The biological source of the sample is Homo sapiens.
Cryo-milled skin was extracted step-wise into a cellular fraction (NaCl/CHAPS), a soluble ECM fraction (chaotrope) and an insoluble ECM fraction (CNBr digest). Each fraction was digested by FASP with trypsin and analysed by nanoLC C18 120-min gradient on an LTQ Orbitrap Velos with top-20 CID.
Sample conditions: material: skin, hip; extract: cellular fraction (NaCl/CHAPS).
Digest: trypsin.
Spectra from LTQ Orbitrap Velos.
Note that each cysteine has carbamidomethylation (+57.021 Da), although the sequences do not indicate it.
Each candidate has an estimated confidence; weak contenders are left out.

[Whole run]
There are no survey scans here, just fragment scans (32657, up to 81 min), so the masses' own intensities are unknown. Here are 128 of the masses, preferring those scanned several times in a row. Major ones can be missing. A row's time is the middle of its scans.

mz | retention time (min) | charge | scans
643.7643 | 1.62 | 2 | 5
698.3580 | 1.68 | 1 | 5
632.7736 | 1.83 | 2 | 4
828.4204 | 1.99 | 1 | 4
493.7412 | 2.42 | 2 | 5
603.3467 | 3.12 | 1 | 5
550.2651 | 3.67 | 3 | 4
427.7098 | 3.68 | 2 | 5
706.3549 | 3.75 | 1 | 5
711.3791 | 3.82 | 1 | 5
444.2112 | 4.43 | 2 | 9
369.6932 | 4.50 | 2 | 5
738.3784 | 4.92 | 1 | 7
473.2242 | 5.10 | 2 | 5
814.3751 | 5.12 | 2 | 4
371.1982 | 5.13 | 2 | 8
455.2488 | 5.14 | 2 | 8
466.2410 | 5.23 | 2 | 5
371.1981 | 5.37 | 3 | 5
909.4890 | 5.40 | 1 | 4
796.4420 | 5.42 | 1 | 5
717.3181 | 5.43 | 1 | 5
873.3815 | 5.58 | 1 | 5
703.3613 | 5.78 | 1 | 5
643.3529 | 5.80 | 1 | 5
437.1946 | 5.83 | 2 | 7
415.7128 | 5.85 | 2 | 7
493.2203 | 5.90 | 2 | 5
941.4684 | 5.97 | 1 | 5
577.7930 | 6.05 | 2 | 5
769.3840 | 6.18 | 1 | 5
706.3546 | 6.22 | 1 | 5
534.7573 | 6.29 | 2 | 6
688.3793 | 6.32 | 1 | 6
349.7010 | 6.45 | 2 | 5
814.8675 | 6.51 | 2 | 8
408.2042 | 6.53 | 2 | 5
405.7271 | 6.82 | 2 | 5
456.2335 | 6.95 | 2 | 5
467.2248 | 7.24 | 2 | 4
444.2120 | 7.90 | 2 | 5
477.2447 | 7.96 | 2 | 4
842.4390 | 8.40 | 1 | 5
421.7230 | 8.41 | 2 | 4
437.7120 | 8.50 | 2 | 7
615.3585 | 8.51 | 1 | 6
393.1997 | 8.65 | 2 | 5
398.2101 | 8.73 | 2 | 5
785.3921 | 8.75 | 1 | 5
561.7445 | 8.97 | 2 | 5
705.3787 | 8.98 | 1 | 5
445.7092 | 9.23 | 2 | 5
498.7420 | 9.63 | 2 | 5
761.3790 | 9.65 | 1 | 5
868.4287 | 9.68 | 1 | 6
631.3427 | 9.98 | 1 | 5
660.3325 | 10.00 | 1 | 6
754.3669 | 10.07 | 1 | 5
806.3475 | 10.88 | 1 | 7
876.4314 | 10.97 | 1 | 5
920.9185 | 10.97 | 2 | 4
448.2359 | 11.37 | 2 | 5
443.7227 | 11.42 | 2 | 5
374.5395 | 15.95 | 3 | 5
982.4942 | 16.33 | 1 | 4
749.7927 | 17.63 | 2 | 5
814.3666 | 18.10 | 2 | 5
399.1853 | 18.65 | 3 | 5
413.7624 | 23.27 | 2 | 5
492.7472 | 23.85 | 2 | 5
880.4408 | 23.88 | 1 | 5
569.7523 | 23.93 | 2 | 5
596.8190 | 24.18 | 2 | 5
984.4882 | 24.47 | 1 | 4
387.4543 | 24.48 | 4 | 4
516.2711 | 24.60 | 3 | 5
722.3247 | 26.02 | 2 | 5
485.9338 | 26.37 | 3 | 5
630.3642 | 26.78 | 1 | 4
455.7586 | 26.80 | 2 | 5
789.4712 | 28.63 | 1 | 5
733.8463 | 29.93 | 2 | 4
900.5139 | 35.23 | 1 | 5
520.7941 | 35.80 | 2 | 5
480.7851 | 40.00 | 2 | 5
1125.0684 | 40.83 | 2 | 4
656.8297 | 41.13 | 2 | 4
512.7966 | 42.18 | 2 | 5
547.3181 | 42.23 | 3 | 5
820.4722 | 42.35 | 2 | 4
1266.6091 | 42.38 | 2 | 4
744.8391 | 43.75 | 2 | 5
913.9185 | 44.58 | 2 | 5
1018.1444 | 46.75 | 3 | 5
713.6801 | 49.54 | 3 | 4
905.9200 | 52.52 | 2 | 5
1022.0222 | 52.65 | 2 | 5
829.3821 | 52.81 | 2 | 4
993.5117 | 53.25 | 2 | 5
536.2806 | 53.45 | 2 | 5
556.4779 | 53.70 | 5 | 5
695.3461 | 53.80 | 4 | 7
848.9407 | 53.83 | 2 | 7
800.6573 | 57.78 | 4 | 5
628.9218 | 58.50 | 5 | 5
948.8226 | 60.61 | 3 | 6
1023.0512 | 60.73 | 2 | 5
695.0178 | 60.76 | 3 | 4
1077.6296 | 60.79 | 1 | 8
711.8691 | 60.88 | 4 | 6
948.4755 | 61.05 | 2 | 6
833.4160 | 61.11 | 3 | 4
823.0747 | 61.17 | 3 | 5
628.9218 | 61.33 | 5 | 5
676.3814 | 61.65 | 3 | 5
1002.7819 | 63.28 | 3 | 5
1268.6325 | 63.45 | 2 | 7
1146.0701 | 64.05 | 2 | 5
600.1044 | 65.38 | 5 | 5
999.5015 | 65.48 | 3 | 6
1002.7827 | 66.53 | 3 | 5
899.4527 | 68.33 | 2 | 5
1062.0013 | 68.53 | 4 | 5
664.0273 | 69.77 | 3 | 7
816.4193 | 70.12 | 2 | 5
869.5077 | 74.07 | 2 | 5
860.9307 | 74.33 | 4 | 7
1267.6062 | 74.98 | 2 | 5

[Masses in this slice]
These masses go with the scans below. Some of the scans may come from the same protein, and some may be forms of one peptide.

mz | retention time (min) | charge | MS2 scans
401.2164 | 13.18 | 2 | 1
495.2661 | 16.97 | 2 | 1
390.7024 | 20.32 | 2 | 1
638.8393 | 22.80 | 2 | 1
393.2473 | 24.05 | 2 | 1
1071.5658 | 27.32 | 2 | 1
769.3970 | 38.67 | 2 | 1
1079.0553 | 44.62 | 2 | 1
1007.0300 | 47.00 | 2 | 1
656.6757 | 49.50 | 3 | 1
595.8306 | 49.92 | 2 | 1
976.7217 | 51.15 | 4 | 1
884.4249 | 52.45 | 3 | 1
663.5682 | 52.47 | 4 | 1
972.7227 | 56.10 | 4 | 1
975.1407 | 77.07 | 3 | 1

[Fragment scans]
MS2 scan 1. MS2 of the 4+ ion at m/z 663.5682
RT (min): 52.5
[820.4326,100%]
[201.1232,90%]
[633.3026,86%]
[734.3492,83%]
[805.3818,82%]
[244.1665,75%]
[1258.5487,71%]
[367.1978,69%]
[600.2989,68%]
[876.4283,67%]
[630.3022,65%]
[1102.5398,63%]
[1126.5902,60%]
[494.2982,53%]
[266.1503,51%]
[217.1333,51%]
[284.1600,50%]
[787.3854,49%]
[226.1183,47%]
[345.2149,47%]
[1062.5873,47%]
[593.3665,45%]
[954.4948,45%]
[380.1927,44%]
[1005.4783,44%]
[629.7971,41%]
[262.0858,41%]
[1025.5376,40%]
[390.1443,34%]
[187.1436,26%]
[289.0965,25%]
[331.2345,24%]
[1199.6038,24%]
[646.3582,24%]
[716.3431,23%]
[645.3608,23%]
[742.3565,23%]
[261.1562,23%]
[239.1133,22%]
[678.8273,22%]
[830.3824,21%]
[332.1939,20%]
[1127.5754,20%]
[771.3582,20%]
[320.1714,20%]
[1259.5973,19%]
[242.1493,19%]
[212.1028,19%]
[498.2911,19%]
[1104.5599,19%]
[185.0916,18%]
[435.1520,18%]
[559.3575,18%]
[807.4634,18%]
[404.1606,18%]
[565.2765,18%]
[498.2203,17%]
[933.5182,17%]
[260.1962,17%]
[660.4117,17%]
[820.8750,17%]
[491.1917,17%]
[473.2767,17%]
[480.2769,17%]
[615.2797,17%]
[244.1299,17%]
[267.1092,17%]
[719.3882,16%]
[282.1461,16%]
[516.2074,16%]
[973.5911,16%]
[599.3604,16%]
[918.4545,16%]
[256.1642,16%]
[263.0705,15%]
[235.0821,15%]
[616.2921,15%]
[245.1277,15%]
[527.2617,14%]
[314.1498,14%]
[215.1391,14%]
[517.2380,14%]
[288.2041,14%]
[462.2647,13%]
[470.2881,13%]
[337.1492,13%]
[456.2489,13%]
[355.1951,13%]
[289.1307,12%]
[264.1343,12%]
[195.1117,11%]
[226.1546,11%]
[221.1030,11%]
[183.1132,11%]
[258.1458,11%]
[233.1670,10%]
Peak assignments: 244.17 -> y(2) +PK; 345.21 -> y(3) +T; 473.28 -> y(4) +Q; 633.30 -> y(5) +C; 734.35 -> y(6) +T; 805.38 -> y(7) +A; 876.43 -> y(8) +A; 830.38 -> y(15) 2+; 289.13 -> b(2) +CK; 404.16 -> b(3) +D; 517.24 -> b(4) +L; 565.28 -> b(9) 2+; 629.80 -> b(10) 2+ +E; 616.29 -> b(16) 3+; 226.15 -> y(2)-H2O; 456.25 -> y(4)-NH3; 615.28 -> y(5)-H2O; 716.34 -> y(6)-H2O; 787.39 -> y(7)-H2O; 226.12 -> int AAT-H2O; 242.15 -> int VAA; 244.13 -> int AAT; 258.15 -> int SVA; 380.19 -> int LHE; 390.14 -> int TCQ; 491.19 -> int TCQT; 527.26 -> int FLHE
Putative IDs:
  CKDLNTFLHEPFSSVAATCQTPK | 0.99
Likely also present: AAPSVTLFPPSSEELQANK (3+, m/z 662.68): 261.16 -> y(2); 332.19 -> y(3); 918.45 -> y(8); 1005.48 -> y(9); 1102.54 -> y(10)

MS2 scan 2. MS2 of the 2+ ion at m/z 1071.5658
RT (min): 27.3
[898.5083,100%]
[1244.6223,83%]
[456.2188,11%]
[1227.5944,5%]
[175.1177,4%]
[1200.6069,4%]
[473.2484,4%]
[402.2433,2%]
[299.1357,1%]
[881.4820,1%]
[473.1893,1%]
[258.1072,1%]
Peak assignments: 175.12 -> y(1) +R; 402.24 -> y(3) +VQ
Putative IDs:
  NKAQRLQTELDVSEQVQR | 0.30

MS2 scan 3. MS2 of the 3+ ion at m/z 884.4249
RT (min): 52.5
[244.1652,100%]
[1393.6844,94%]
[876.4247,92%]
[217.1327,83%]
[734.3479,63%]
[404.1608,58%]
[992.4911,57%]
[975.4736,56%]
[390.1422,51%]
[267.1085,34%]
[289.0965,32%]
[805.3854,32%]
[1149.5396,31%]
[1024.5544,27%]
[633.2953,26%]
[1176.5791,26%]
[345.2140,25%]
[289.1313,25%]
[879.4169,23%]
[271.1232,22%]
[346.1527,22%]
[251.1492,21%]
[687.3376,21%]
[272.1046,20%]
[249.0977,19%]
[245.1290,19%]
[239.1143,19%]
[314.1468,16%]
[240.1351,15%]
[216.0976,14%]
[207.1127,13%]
Same neutral mass as scan 1, at another charge and at about the same time. Recurring here: that scan's b(2), b(3), y(2), y(3), y(5), y(6), y(7) and y(8).
Peak assignments: 244.17 -> y(2) +PK; 345.21 -> y(3) +T; 633.30 -> y(5) +CQ; 734.35 -> y(6) +T; 805.39 -> y(7) +A; 876.42 -> y(8) +A; 975.47 -> y(9) +V; 1149.54 -> y(11) +SS; 1393.68 -> y(13) +PF; 289.13 -> b(2) +CK; 404.16 -> b(3) +D; 879.42 -> b(7); 992.49 -> b(8) +L; 271.12 -> b(2)-H2O; 272.10 -> b(2)-NH3; 216.10 -> int NT; 217.13 -> int PF-CO; 239.11 -> int HE-CO; 245.13 -> int PF; 249.10 -> int HE-H2O; 251.15 -> int LH; 267.11 -> int HE; 289.10 -> int CQ; 390.14 -> int TCQ
Putative IDs:
  CKDLNTFLHEPFSSVAATCQTPK | 0.99

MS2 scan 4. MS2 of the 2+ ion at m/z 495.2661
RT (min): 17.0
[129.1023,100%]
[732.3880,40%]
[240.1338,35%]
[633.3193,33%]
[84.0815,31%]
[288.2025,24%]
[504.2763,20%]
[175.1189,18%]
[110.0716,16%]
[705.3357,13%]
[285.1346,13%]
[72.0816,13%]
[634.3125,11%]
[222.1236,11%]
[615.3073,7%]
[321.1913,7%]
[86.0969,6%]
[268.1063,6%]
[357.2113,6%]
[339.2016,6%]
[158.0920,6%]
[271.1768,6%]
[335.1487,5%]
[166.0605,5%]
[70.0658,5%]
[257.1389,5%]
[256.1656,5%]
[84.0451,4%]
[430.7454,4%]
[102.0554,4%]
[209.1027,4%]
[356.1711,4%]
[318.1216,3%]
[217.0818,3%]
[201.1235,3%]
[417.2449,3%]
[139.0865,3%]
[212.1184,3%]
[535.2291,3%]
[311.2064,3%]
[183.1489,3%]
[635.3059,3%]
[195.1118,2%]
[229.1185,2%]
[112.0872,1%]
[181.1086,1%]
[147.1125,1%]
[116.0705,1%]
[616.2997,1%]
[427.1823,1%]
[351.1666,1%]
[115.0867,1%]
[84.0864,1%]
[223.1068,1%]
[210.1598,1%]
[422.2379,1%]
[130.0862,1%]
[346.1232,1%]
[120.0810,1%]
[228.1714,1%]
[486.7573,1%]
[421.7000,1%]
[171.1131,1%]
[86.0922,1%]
Peak assignments: 175.12 -> y(1) +R; 288.20 -> y(2) +L; 417.24 -> y(3) +E; 504.28 -> y(4) +S; 633.32 -> y(5) +E; 732.39 -> y(6) +V; 430.75 -> y(7) 2+ +K; 357.21 -> b(3) +EKV; 158.09 -> y(1)-NH3; 271.18 -> y(2)-NH3; 615.31 -> y(5)-H2O; 240.13 -> b(2)-H2O; 339.20 -> b(3)-H2O; 102.06 -> a(1); 486.76 -> p-NH3 2+; 201.12 -> int VE-CO; 217.08 -> int ES; 228.17 -> int KV; 229.12 -> int VE; 346.12 -> int ESE; 72.08 -> imm V; 84.05 -> imm E-H2O; 84.08 -> imm K-NH3; 86.10 -> imm L/I; 112.09 -> imm R-NH3
Putative IDs:
  EKVESELR | 0.90

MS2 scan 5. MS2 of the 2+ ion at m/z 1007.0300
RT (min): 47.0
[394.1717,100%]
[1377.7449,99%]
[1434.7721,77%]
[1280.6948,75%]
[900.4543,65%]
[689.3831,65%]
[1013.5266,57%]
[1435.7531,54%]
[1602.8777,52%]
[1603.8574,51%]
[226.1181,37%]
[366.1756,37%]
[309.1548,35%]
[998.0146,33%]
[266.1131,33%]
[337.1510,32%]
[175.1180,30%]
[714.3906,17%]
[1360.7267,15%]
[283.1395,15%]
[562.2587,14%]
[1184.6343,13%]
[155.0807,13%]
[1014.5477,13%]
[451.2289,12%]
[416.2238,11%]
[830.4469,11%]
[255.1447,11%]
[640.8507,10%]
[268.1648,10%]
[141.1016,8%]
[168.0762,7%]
Peak assignments: 175.12 -> y(1) +R; 416.22 -> y(4) +SGP; 714.39 -> y(7) +QGI; 900.45 -> y(9) +GE; 1013.53 -> y(10) +I; 1280.69 -> y(13) +PGL; 640.85 -> y(13) 2+; 1377.74 -> y(14) +P; 689.38 -> y(14) 2+; 1434.77 -> y(15) +G; 1602.88 -> y(17) +PA; 830.45 -> y(18) 2+ +G; 283.14 -> b(3) +QGP; 1360.73 -> y(14)-NH3; 168.08 -> b(2)-H2O; 266.11 -> b(3)-NH3; 337.15 -> b(4)-NH3; 394.17 -> b(5)-NH3; 562.26 -> b(7)-NH3; 255.14 -> a(3); 998.01 -> p-H2O 2+; 155.08 -> int GP; 226.12 -> int GPA; 268.16 -> int PGL; 309.15 -> int GPPG; 451.23 -> int PAGPAG
Putative IDs:
  QGPAGPAGPPGLIGEQGISGPR | 0.99

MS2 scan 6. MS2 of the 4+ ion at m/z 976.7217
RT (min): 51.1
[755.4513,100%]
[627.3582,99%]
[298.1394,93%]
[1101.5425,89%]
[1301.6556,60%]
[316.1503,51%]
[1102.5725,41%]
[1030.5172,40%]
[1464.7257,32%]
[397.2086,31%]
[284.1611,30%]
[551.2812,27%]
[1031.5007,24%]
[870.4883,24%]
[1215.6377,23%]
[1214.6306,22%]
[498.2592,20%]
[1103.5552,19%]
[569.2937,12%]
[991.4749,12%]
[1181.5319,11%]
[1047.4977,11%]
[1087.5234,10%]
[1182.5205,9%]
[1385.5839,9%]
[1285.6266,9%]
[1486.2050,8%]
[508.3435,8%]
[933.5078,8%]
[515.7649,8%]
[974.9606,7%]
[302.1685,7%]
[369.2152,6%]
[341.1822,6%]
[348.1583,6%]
Peak assignments: 627.36 -> y(5); 755.45 -> y(6) +K; 1030.52 -> y(8) +CD; 515.76 -> y(8) 2+; 1101.54 -> y(9) +A; 551.28 -> y(9) 2+; 1214.63 -> y(10) +I; 1301.66 -> y(11) +S; 1464.73 -> y(12) +Y; 1087.52 -> y(18) 2+; 316.15 -> b(3) +DVT; 870.49 -> b(9); 298.14 -> b(3)-H2O; 397.21 -> b(4)-H2O; 498.26 -> b(5)-H2O; 569.29 -> b(6)-H2O; 284.16 -> int TVT-H2O; 302.17 -> int TVT; 341.18 -> int DKP; 1215.64 -> y(10) iso1
Putative IDs:
  DVTVTAIGIGDM[+15.9949]FHEKHESENLYSIACDKPQQVR | 0.90

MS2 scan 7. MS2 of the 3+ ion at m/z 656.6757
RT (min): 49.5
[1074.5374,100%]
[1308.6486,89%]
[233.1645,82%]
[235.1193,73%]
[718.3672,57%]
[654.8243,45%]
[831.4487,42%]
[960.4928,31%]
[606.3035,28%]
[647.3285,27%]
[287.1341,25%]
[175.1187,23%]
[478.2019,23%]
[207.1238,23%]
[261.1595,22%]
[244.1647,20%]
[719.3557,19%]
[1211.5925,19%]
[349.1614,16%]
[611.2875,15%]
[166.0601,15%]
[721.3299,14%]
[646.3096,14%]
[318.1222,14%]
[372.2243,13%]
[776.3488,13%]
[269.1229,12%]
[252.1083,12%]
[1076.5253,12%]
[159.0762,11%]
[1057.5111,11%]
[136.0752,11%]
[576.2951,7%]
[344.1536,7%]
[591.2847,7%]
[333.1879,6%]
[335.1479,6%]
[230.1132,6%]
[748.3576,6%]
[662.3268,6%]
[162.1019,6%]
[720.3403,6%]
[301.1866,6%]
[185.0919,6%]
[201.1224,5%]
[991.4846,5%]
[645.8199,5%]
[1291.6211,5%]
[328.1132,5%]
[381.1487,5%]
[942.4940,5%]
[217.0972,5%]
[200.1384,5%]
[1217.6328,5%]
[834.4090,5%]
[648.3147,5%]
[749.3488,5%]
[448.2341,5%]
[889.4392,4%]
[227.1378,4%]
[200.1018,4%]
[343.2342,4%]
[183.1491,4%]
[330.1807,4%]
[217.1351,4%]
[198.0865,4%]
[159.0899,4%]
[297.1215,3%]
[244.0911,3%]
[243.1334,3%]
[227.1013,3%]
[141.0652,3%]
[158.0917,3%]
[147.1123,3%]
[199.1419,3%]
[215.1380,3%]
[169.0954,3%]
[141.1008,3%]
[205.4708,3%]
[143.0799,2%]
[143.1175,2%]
Peak assignments: 175.12 -> y(1) +R; 335.15 -> y(2) +C; 448.23 -> y(3) +I; 576.30 -> y(4) +Q; 647.33 -> y(5) +A; 718.37 -> y(6) +A; 831.45 -> y(7) +I; 960.49 -> y(8) +E; 1074.54 -> y(9) +N; 1211.59 -> y(10) +H; 606.30 -> y(10) 2+; 1308.65 -> y(11) +P; 654.82 -> y(11) 2+; 261.16 -> b(2) +IF; 158.09 -> y(1)-NH3; 318.12 -> y(2)-NH3; 1057.51 -> y(9)-NH3; 1291.62 -> y(11)-NH3; 645.82 -> y(11)-H2O 2+; 646.31 -> y(11)-NH3 2+; 330.18 -> b(3)-H2O; 233.16 -> a(2); 141.07 -> int SA-H2O; 143.08 -> int AA; 159.08 -> int SA; 200.10 -> int AQ; 207.12 -> int PH-CO; 215.14 -> int EI-CO; 230.11 -> int SAA; 235.12 -> int PH; 243.13 -> int EI; 244.09 -> int NE; 252.11 -> int HN; 287.13 -> int SAAG; 349.16 -> int PHN; 381.15 -> int HNE; 478.20 -> int PHNE; 591.28 -> int PHNEI; 662.33 -> int PHNEIA
Putative IDs:
  IFSAAGLPHNEIAAQICR | 0.99

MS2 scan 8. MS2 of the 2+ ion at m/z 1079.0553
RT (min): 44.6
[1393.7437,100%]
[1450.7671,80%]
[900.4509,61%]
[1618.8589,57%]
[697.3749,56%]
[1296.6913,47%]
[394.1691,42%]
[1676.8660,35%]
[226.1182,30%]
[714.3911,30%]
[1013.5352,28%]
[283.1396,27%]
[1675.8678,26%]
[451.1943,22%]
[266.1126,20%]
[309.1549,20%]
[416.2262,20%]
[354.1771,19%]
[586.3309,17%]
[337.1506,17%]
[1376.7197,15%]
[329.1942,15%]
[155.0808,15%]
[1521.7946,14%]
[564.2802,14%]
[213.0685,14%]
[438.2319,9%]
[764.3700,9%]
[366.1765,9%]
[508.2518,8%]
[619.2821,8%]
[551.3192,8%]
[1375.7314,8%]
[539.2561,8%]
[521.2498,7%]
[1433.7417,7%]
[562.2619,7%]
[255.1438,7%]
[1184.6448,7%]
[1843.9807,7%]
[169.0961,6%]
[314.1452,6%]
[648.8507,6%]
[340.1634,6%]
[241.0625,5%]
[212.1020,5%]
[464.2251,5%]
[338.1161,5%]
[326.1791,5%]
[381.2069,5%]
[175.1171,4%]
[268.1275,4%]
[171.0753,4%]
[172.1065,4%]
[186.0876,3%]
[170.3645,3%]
Compared with scan 5, the neutral mass is about 144.05 Da heavier. Shared peaks include scan 5's y(1), y(4), y(7), y(9) and y(10). Moved by the same mass: scan 5's y(14) to 1521.79 (y(16) here).
Peak assignments: 175.12 -> y(1) +R; 329.19 -> y(3) +GP; 416.23 -> y(4) +S; 586.33 -> y(6) +GI; 714.39 -> y(7) +Q; 900.45 -> y(9) +GE; 1013.54 -> y(10) +I; 1296.69 -> y(13) +P[+15.9949]GL; 648.85 -> y(13) 2+; 1393.74 -> y(14) +P; 697.37 -> y(14) 2+; 1450.77 -> y(15) +G; 1521.79 -> y(16) +A; 1618.86 -> y(17) +P; 1675.87 -> y(18) +G; 1843.98 -> y(20) +PA; 314.15 -> b(4); 539.26 -> b(7) +PAG; 764.37 -> b(10) +PAG; 255.14 -> y(2)-NH3; 1375.73 -> y(14)-H2O; 1376.72 -> y(14)-NH3; 1433.74 -> y(15)-NH3; 394.17 -> b(5)-NH3; 464.23 -> b(6)-H2O; 521.25 -> b(7)-H2O; 619.28 -> b(8)-NH3; 155.08 -> int GP; 169.10 -> int PA; 171.08 -> int P[+15.9949]G; 186.09 -> int QG; 226.12 -> int GPA; 268.13 -> int GPP[+15.9949]; 283.14 -> int QGP; 354.18 -> int AQGP; 551.32 -> int PP[+15.9949]GLIG; 1676.87 -> y(18) iso1
Putative IDs:
  GAQGPAGPAGPP[+15.9949]GLIGEQGISGPR | 0.70

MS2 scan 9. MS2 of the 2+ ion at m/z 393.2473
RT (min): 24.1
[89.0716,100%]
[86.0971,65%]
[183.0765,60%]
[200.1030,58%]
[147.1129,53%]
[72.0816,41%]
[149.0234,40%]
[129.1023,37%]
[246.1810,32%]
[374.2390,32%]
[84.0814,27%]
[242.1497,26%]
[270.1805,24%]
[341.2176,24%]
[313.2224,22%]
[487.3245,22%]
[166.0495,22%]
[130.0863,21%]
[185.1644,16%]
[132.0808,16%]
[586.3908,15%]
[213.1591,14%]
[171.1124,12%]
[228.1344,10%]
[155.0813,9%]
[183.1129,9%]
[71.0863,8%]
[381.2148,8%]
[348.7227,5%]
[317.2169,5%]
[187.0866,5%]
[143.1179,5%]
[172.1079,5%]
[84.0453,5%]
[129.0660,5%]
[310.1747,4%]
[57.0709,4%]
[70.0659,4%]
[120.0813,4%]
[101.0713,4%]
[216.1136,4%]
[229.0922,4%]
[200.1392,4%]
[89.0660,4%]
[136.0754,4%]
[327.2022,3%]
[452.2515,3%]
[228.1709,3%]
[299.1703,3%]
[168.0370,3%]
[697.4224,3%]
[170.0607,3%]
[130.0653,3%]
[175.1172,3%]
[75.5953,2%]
Peak assignments: 147.11 -> y(1) +K; 246.18 -> y(2) +V; 317.22 -> y(3) +A; 374.24 -> y(4) +G; 487.32 -> y(5) +L; 586.39 -> y(6) +V; 200.10 -> b(2) +AQ; 299.17 -> b(3) +V; 129.10 -> y(1)-H2O; 130.09 -> y(1)-NH3; 228.17 -> y(2)-H2O; 697.42 -> y(7)-NH3; 183.08 -> b(2)-NH3; 452.25 -> b(5)-NH3; 172.11 -> a(2); 129.07 -> int GA; 143.12 -> int LG-CO; 171.11 -> int LG; 185.16 -> int VL-CO; 200.14 -> int QV-CO; 213.16 -> int VL; 228.13 -> int QV; 242.15 -> int LGA; 270.18 -> int VLG; 341.22 -> int QVL; 72.08 -> imm V; 84.05 -> imm Q-NH3; 84.08 -> imm K-NH3; 86.10 -> imm L/I; 101.07 -> imm Q
Putative IDs:
  AQVLGAVK | 0.99

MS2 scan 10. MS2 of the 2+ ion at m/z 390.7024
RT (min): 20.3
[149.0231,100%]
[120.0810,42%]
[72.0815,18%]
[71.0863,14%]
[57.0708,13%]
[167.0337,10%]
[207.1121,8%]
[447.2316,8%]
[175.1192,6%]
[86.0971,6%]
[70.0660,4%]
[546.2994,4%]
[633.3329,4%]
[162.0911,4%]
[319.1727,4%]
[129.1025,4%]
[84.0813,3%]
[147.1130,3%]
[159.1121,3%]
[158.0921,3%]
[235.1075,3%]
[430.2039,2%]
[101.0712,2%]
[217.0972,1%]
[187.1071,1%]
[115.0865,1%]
Peak assignments: 175.12 -> y(1) +R; 319.17 -> y(3) +GS; 447.23 -> y(4) +Q; 546.30 -> y(5) +V; 633.33 -> y(6) +S; 235.11 -> b(2) +FS; 158.09 -> y(1)-NH3; 430.20 -> y(4)-NH3; 217.10 -> b(2)-H2O; 207.11 -> a(2); 72.08 -> imm V; 101.07 -> imm Q; 120.08 -> imm F
Putative IDs:
  FSVQGSR | 0.99

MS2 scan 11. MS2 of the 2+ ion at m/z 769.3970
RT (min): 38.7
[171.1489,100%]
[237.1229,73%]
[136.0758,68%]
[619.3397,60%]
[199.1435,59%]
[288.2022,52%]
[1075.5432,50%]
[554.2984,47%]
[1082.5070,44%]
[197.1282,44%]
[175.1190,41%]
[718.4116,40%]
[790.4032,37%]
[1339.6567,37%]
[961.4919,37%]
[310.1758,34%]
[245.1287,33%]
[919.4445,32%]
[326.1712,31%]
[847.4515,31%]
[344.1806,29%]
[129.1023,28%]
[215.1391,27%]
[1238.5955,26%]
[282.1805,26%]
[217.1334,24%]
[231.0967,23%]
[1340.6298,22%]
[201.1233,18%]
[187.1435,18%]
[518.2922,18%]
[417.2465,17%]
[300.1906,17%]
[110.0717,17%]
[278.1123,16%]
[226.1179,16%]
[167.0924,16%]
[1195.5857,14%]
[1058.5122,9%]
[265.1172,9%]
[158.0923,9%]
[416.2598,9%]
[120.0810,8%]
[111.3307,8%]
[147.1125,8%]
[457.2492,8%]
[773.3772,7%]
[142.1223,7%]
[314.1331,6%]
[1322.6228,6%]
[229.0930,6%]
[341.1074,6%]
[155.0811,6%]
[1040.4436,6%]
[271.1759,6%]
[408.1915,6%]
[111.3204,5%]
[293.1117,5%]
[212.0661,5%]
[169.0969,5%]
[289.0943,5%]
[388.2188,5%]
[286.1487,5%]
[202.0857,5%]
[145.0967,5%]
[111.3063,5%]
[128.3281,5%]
Peak assignments: 175.12 -> y(1) +R; 288.20 -> y(2) +I; 417.25 -> y(3) +E; 518.29 -> y(4) +T; 619.34 -> y(5) +T; 718.41 -> y(6) +V; 847.45 -> y(7) +E; 961.49 -> y(8) +N; 1075.54 -> y(9) +N; 1238.60 -> y(10) +Y; 1339.66 -> y(11) +T; 199.14 -> b(2) +VV; 300.19 -> b(3) +T; 919.44 -> b(8); 158.09 -> y(1)-NH3; 271.18 -> y(2)-NH3; 1058.51 -> y(9)-NH3; 1322.62 -> y(11)-NH3; 282.18 -> b(3)-H2O; 171.15 -> a(2); 201.12 -> int VT; 229.09 -> int NN; 231.10 -> int TE; 237.12 -> int TY-CO; 265.12 -> int TY; 278.11 -> int YN; 326.17 -> int TEI-H2O; 344.18 -> int TEI; 136.08 -> imm Y
Putative IDs:
  VVTYNNEVTTEIR | 0.99

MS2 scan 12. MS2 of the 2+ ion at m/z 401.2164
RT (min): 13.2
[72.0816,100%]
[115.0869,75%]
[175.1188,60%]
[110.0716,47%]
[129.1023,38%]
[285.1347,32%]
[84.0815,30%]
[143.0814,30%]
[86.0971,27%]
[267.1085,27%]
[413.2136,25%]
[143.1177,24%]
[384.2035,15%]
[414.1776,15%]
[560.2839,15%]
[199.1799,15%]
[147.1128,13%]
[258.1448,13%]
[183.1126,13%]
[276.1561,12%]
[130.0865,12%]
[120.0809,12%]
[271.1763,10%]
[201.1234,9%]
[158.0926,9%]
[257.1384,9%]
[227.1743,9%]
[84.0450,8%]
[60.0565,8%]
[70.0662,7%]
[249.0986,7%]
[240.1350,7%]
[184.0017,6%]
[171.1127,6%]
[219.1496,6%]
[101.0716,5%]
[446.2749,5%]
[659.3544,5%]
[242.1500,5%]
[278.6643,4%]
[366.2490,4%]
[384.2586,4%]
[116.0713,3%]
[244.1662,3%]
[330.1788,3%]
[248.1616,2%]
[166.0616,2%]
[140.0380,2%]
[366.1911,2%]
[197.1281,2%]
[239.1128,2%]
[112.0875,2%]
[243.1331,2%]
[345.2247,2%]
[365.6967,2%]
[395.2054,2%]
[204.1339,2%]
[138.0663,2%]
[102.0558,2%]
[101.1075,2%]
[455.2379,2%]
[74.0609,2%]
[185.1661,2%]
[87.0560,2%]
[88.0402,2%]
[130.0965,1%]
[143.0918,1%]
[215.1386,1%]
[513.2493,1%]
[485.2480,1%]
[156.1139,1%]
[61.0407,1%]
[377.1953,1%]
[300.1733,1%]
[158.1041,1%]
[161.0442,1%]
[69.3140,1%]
Peak assignments: 147.11 -> y(1) +K; 276.16 -> y(2) +E; 413.21 -> y(3) +H; 560.28 -> y(4) +F; 659.35 -> y(5) +V; 330.18 -> y(5) 2+; 365.70 -> y(6) 2+ +A; 143.08 -> b(2) +AA; 242.15 -> b(3) +V; 129.10 -> y(1)-H2O; 130.09 -> y(1)-NH3; 258.14 -> y(2)-H2O; 395.21 -> y(3)-H2O; 115.09 -> a(2); 143.12 -> int AV-CO; 171.11 -> int AV; 239.11 -> int HE-CO; 249.10 -> int HE-H2O; 257.14 -> int FH-CO; 267.11 -> int HE; 285.13 -> int FH; 384.20 -> int VFH; 414.18 -> int FHE; 455.24 -> int AVFH; 513.25 -> int VFHE; 72.08 -> imm V; 84.05 -> imm E-H2O; 84.08 -> imm K-NH3; 101.11 -> imm K; 102.06 -> imm E; 110.07 -> imm H; 120.08 -> imm F
Putative IDs:
  AAVFHEK | 0.99

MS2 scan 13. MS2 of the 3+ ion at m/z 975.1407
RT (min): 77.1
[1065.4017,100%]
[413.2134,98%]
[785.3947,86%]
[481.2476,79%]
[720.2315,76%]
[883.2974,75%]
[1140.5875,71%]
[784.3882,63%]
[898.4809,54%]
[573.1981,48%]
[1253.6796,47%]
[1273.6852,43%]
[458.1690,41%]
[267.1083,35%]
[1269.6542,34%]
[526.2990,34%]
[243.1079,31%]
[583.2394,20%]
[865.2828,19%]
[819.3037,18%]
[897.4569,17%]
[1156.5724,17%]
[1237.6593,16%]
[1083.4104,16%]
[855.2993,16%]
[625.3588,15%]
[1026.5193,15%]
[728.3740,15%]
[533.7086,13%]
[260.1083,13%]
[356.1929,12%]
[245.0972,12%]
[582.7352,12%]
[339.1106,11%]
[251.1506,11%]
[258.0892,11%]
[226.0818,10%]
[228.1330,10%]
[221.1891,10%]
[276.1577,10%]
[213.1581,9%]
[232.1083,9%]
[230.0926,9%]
Peak assignments: no ion series assigned
Putative IDs: no confident match

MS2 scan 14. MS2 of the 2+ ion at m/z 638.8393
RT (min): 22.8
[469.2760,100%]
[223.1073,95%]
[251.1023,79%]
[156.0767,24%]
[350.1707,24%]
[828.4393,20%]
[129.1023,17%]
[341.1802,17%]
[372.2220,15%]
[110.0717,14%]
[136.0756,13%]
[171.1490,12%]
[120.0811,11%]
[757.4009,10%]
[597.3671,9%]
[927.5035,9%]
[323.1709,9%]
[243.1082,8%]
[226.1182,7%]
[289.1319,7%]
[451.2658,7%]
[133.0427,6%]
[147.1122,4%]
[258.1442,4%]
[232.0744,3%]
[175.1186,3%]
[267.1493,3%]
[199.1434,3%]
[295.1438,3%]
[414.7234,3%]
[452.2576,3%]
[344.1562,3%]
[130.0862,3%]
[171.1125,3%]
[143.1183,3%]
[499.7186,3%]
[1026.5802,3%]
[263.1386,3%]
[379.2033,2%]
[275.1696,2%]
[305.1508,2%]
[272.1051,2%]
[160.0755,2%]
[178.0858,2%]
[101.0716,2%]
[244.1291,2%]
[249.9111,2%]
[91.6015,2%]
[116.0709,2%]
Peak assignments: 147.11 -> y(1) +K; 275.17 -> y(2) +Q; 372.22 -> y(3) +P; 469.28 -> y(4) +P; 597.37 -> y(5) +K; 757.40 -> y(6) +C; 379.20 -> y(6) 2+; 828.44 -> y(7) +A; 414.72 -> y(7) 2+; 927.50 -> y(8) +V; 1026.58 -> y(9) +V; 251.10 -> b(2) +SY; 350.17 -> b(3) +V; 129.10 -> y(1)-H2O; 130.09 -> y(1)-NH3; 258.14 -> y(2)-NH3; 451.27 -> y(4)-H2O; 223.11 -> a(2); 143.12 -> int VA-CO; 171.11 -> int VA; 171.15 -> int VV-CO; 199.14 -> int VV; 226.12 -> int PQ; 232.07 -> int AC; 263.14 -> int YV; 289.13 -> int CK; 323.17 -> int PPQ; 101.07 -> imm Q; 133.04 -> imm C(cam); 136.08 -> imm Y
Putative IDs:
  SYVVACKPPQK | 0.99

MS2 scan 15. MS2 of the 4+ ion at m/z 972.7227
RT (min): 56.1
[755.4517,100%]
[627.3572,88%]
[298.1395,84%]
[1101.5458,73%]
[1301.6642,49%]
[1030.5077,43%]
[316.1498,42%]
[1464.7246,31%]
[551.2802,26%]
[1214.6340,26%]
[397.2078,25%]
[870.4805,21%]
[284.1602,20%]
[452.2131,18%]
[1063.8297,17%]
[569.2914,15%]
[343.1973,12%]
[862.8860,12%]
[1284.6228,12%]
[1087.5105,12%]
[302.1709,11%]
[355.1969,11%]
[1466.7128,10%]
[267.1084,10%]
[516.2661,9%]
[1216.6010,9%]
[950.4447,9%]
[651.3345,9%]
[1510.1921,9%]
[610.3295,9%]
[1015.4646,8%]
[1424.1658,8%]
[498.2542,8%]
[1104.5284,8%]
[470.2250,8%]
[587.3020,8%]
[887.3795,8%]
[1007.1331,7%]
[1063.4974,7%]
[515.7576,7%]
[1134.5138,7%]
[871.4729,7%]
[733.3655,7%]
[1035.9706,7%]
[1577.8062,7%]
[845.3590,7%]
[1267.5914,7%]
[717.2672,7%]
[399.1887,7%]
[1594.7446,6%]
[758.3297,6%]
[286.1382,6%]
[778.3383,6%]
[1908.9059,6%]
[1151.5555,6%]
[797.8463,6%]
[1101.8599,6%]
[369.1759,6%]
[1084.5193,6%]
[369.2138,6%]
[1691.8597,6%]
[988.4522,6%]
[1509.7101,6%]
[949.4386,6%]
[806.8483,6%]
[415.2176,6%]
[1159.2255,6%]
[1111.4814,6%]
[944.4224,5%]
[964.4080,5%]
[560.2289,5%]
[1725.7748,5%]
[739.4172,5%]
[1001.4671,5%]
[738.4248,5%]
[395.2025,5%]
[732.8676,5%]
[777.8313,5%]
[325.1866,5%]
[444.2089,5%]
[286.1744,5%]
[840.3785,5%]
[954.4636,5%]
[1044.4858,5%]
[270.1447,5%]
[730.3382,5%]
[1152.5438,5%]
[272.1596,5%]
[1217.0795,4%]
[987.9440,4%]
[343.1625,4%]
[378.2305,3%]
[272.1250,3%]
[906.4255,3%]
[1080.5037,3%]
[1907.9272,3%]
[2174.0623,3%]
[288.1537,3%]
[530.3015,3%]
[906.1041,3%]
Against scan 6, this peptide measures about 16.00 Da lighter. Recurring here: scan 6's y(8), y(8) 2+, y(9), y(9) 2+, y(10), y(11), y(12) and y(18) 2+.
Peak assignments: 530.30 -> y(4); 627.36 -> y(5) +P; 755.45 -> y(6) +K; 378.23 -> y(6) 2+; 1030.51 -> y(8) +CD; 515.76 -> y(8) 2+; 1101.55 -> y(9) +A; 551.28 -> y(9) 2+; 1214.63 -> y(10) +I; 1301.66 -> y(11) +S; 651.33 -> y(11) 2+; 1464.72 -> y(12) +Y; 732.87 -> y(12) 2+; 1577.81 -> y(13) +L; 1691.86 -> y(14) +N; 1907.93 -> y(16) +SE; 954.46 -> y(16) 2+; 1087.51 -> y(18) 2+ +HE; 1151.56 -> y(19) 2+ +K; 1284.62 -> y(21) 2+ +HE; 949.44 -> y(23) 3+ +MF; 1044.49 -> y(26) 3+ +IGD; 1594.74 -> y(27) 2+ +G; 1063.50 -> y(27) 3+; 316.15 -> b(3) +DVT; 415.22 -> b(4) +V; 516.27 -> b(5) +T; 587.30 -> b(6) +A; 870.48 -> b(9) +IGI; 1509.71 -> b(27) 2+; 610.33 -> y(5)-NH3; 738.42 -> y(6)-NH3; 1084.52 -> y(9)-NH3; 298.14 -> b(3)-H2O; 397.21 -> b(4)-H2O; 498.25 -> b(5)-H2O; 569.29 -> b(6)-H2O; 288.15 -> a(3); 267.11 -> int HE; 272.16 -> int VTA; 284.16 -> int TVT-H2O; 286.14 -> int IGD; 286.17 -> int TAI; 302.17 -> int TVT; 343.16 -> int GIGD; 343.20 -> int TAIG; 395.20 -> int HEK; 444.21 -> int SENL; 733.37 -> y(12) 2+ iso1; 1063.83 -> y(27) 3+ iso1
Putative IDs:
  DVTVTAIGIGDMFHEKHESENLYSIACDKPQQVR | 0.99

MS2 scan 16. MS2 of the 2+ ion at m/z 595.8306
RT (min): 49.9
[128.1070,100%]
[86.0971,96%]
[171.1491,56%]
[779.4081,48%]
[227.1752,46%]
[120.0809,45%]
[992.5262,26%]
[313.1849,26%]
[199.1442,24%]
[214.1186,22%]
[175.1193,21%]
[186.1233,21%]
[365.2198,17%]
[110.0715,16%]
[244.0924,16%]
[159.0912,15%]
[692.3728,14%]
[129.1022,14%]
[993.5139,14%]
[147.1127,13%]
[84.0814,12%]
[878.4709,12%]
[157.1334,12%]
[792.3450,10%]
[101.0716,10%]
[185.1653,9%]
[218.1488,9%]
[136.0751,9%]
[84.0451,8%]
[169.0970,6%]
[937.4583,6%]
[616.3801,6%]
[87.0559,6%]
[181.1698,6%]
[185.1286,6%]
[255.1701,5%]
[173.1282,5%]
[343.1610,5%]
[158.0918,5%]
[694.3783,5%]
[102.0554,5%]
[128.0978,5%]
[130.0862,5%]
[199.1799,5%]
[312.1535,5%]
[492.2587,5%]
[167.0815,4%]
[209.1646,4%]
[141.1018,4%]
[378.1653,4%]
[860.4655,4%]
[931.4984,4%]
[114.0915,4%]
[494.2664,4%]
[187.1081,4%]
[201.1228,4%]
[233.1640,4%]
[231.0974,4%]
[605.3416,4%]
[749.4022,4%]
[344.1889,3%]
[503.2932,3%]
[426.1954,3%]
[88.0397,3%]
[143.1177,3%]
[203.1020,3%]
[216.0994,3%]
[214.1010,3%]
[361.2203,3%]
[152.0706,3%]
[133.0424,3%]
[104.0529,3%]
Peak assignments: 175.12 -> y(1) +R; 361.22 -> y(3) +SV; 492.26 -> y(4) +M; 605.34 -> y(5) +I; 692.37 -> y(6) +S; 779.41 -> y(7) +S; 878.47 -> y(8) +V; 992.53 -> y(9) +N; 199.14 -> b(2) +VV; 313.18 -> b(3) +N; 158.09 -> y(1)-NH3; 344.19 -> y(3)-NH3; 860.47 -> y(8)-H2O; 171.15 -> a(2); 86.10 -> imm L/I; 87.06 -> imm N; 104.05 -> imm M
Putative IDs:
  VVNVSSIMSVR | 0.99

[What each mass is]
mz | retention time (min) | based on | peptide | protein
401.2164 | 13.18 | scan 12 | AAVFHEK | COL6A2
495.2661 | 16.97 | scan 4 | EKVESELR | YWHAQ
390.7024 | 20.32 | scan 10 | FSVQGSR | AOC3
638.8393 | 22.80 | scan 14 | SYVVACKPPQK | RNASE7
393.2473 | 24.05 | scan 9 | AQVLGAVK | COL6A3
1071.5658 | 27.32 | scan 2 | NKAQRLQTELDVSEQVQR (only a guess) | -
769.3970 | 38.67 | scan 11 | VVTYNNEVTTEIR | COL6A3
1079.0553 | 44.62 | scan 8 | GAQGPAGPAGPP[+15.9949]GLIGEQGISGPR (uncertain) | COL6A3, if the peptide is right
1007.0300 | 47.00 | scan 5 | QGPAGPAGPPGLIGEQGISGPR | COL6A3
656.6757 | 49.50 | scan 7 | IFSAAGLPHNEIAAQICR | ATP6V1B2 (or a close relative)
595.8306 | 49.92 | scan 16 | VVNVSSIMSVR | CBR1
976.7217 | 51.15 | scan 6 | DVTVTAIGIGDM[+15.9949]FHEKHESENLYSIACDKPQQVR | COL6A2
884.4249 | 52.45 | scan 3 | CKDLNTFLHEPFSSVAATCQTPK | RNASE7
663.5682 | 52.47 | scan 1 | CKDLNTFLHEPFSSVAATCQTPK | RNASE7
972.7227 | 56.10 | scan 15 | DVTVTAIGIGDMFHEKHESENLYSIACDKPQQVR | COL6A2
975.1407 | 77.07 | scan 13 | unlabelled | -

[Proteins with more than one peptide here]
- Scans 1, 3 and 14: 2 peptides of Ribonuclease 7 (RNASE7, Q9H1E1). These scans cover residues 65-87 and 129-139 of its 156 residues.
- Scans 5, 9 and 11: 3 peptides of Collagen alpha-3(VI) chain (COL6A3, P12111). These scans cover residues 303-310, 2230-2251 and 2447-2459 of its 3177 residues. Scan 8 may belong here too.
- Scans 6, 12 and 15: 2 peptides of Collagen alpha-2(VI) chain (COL6A2, P12110). These scans cover residues 751-784 and 994-1000 of its 1019 residues.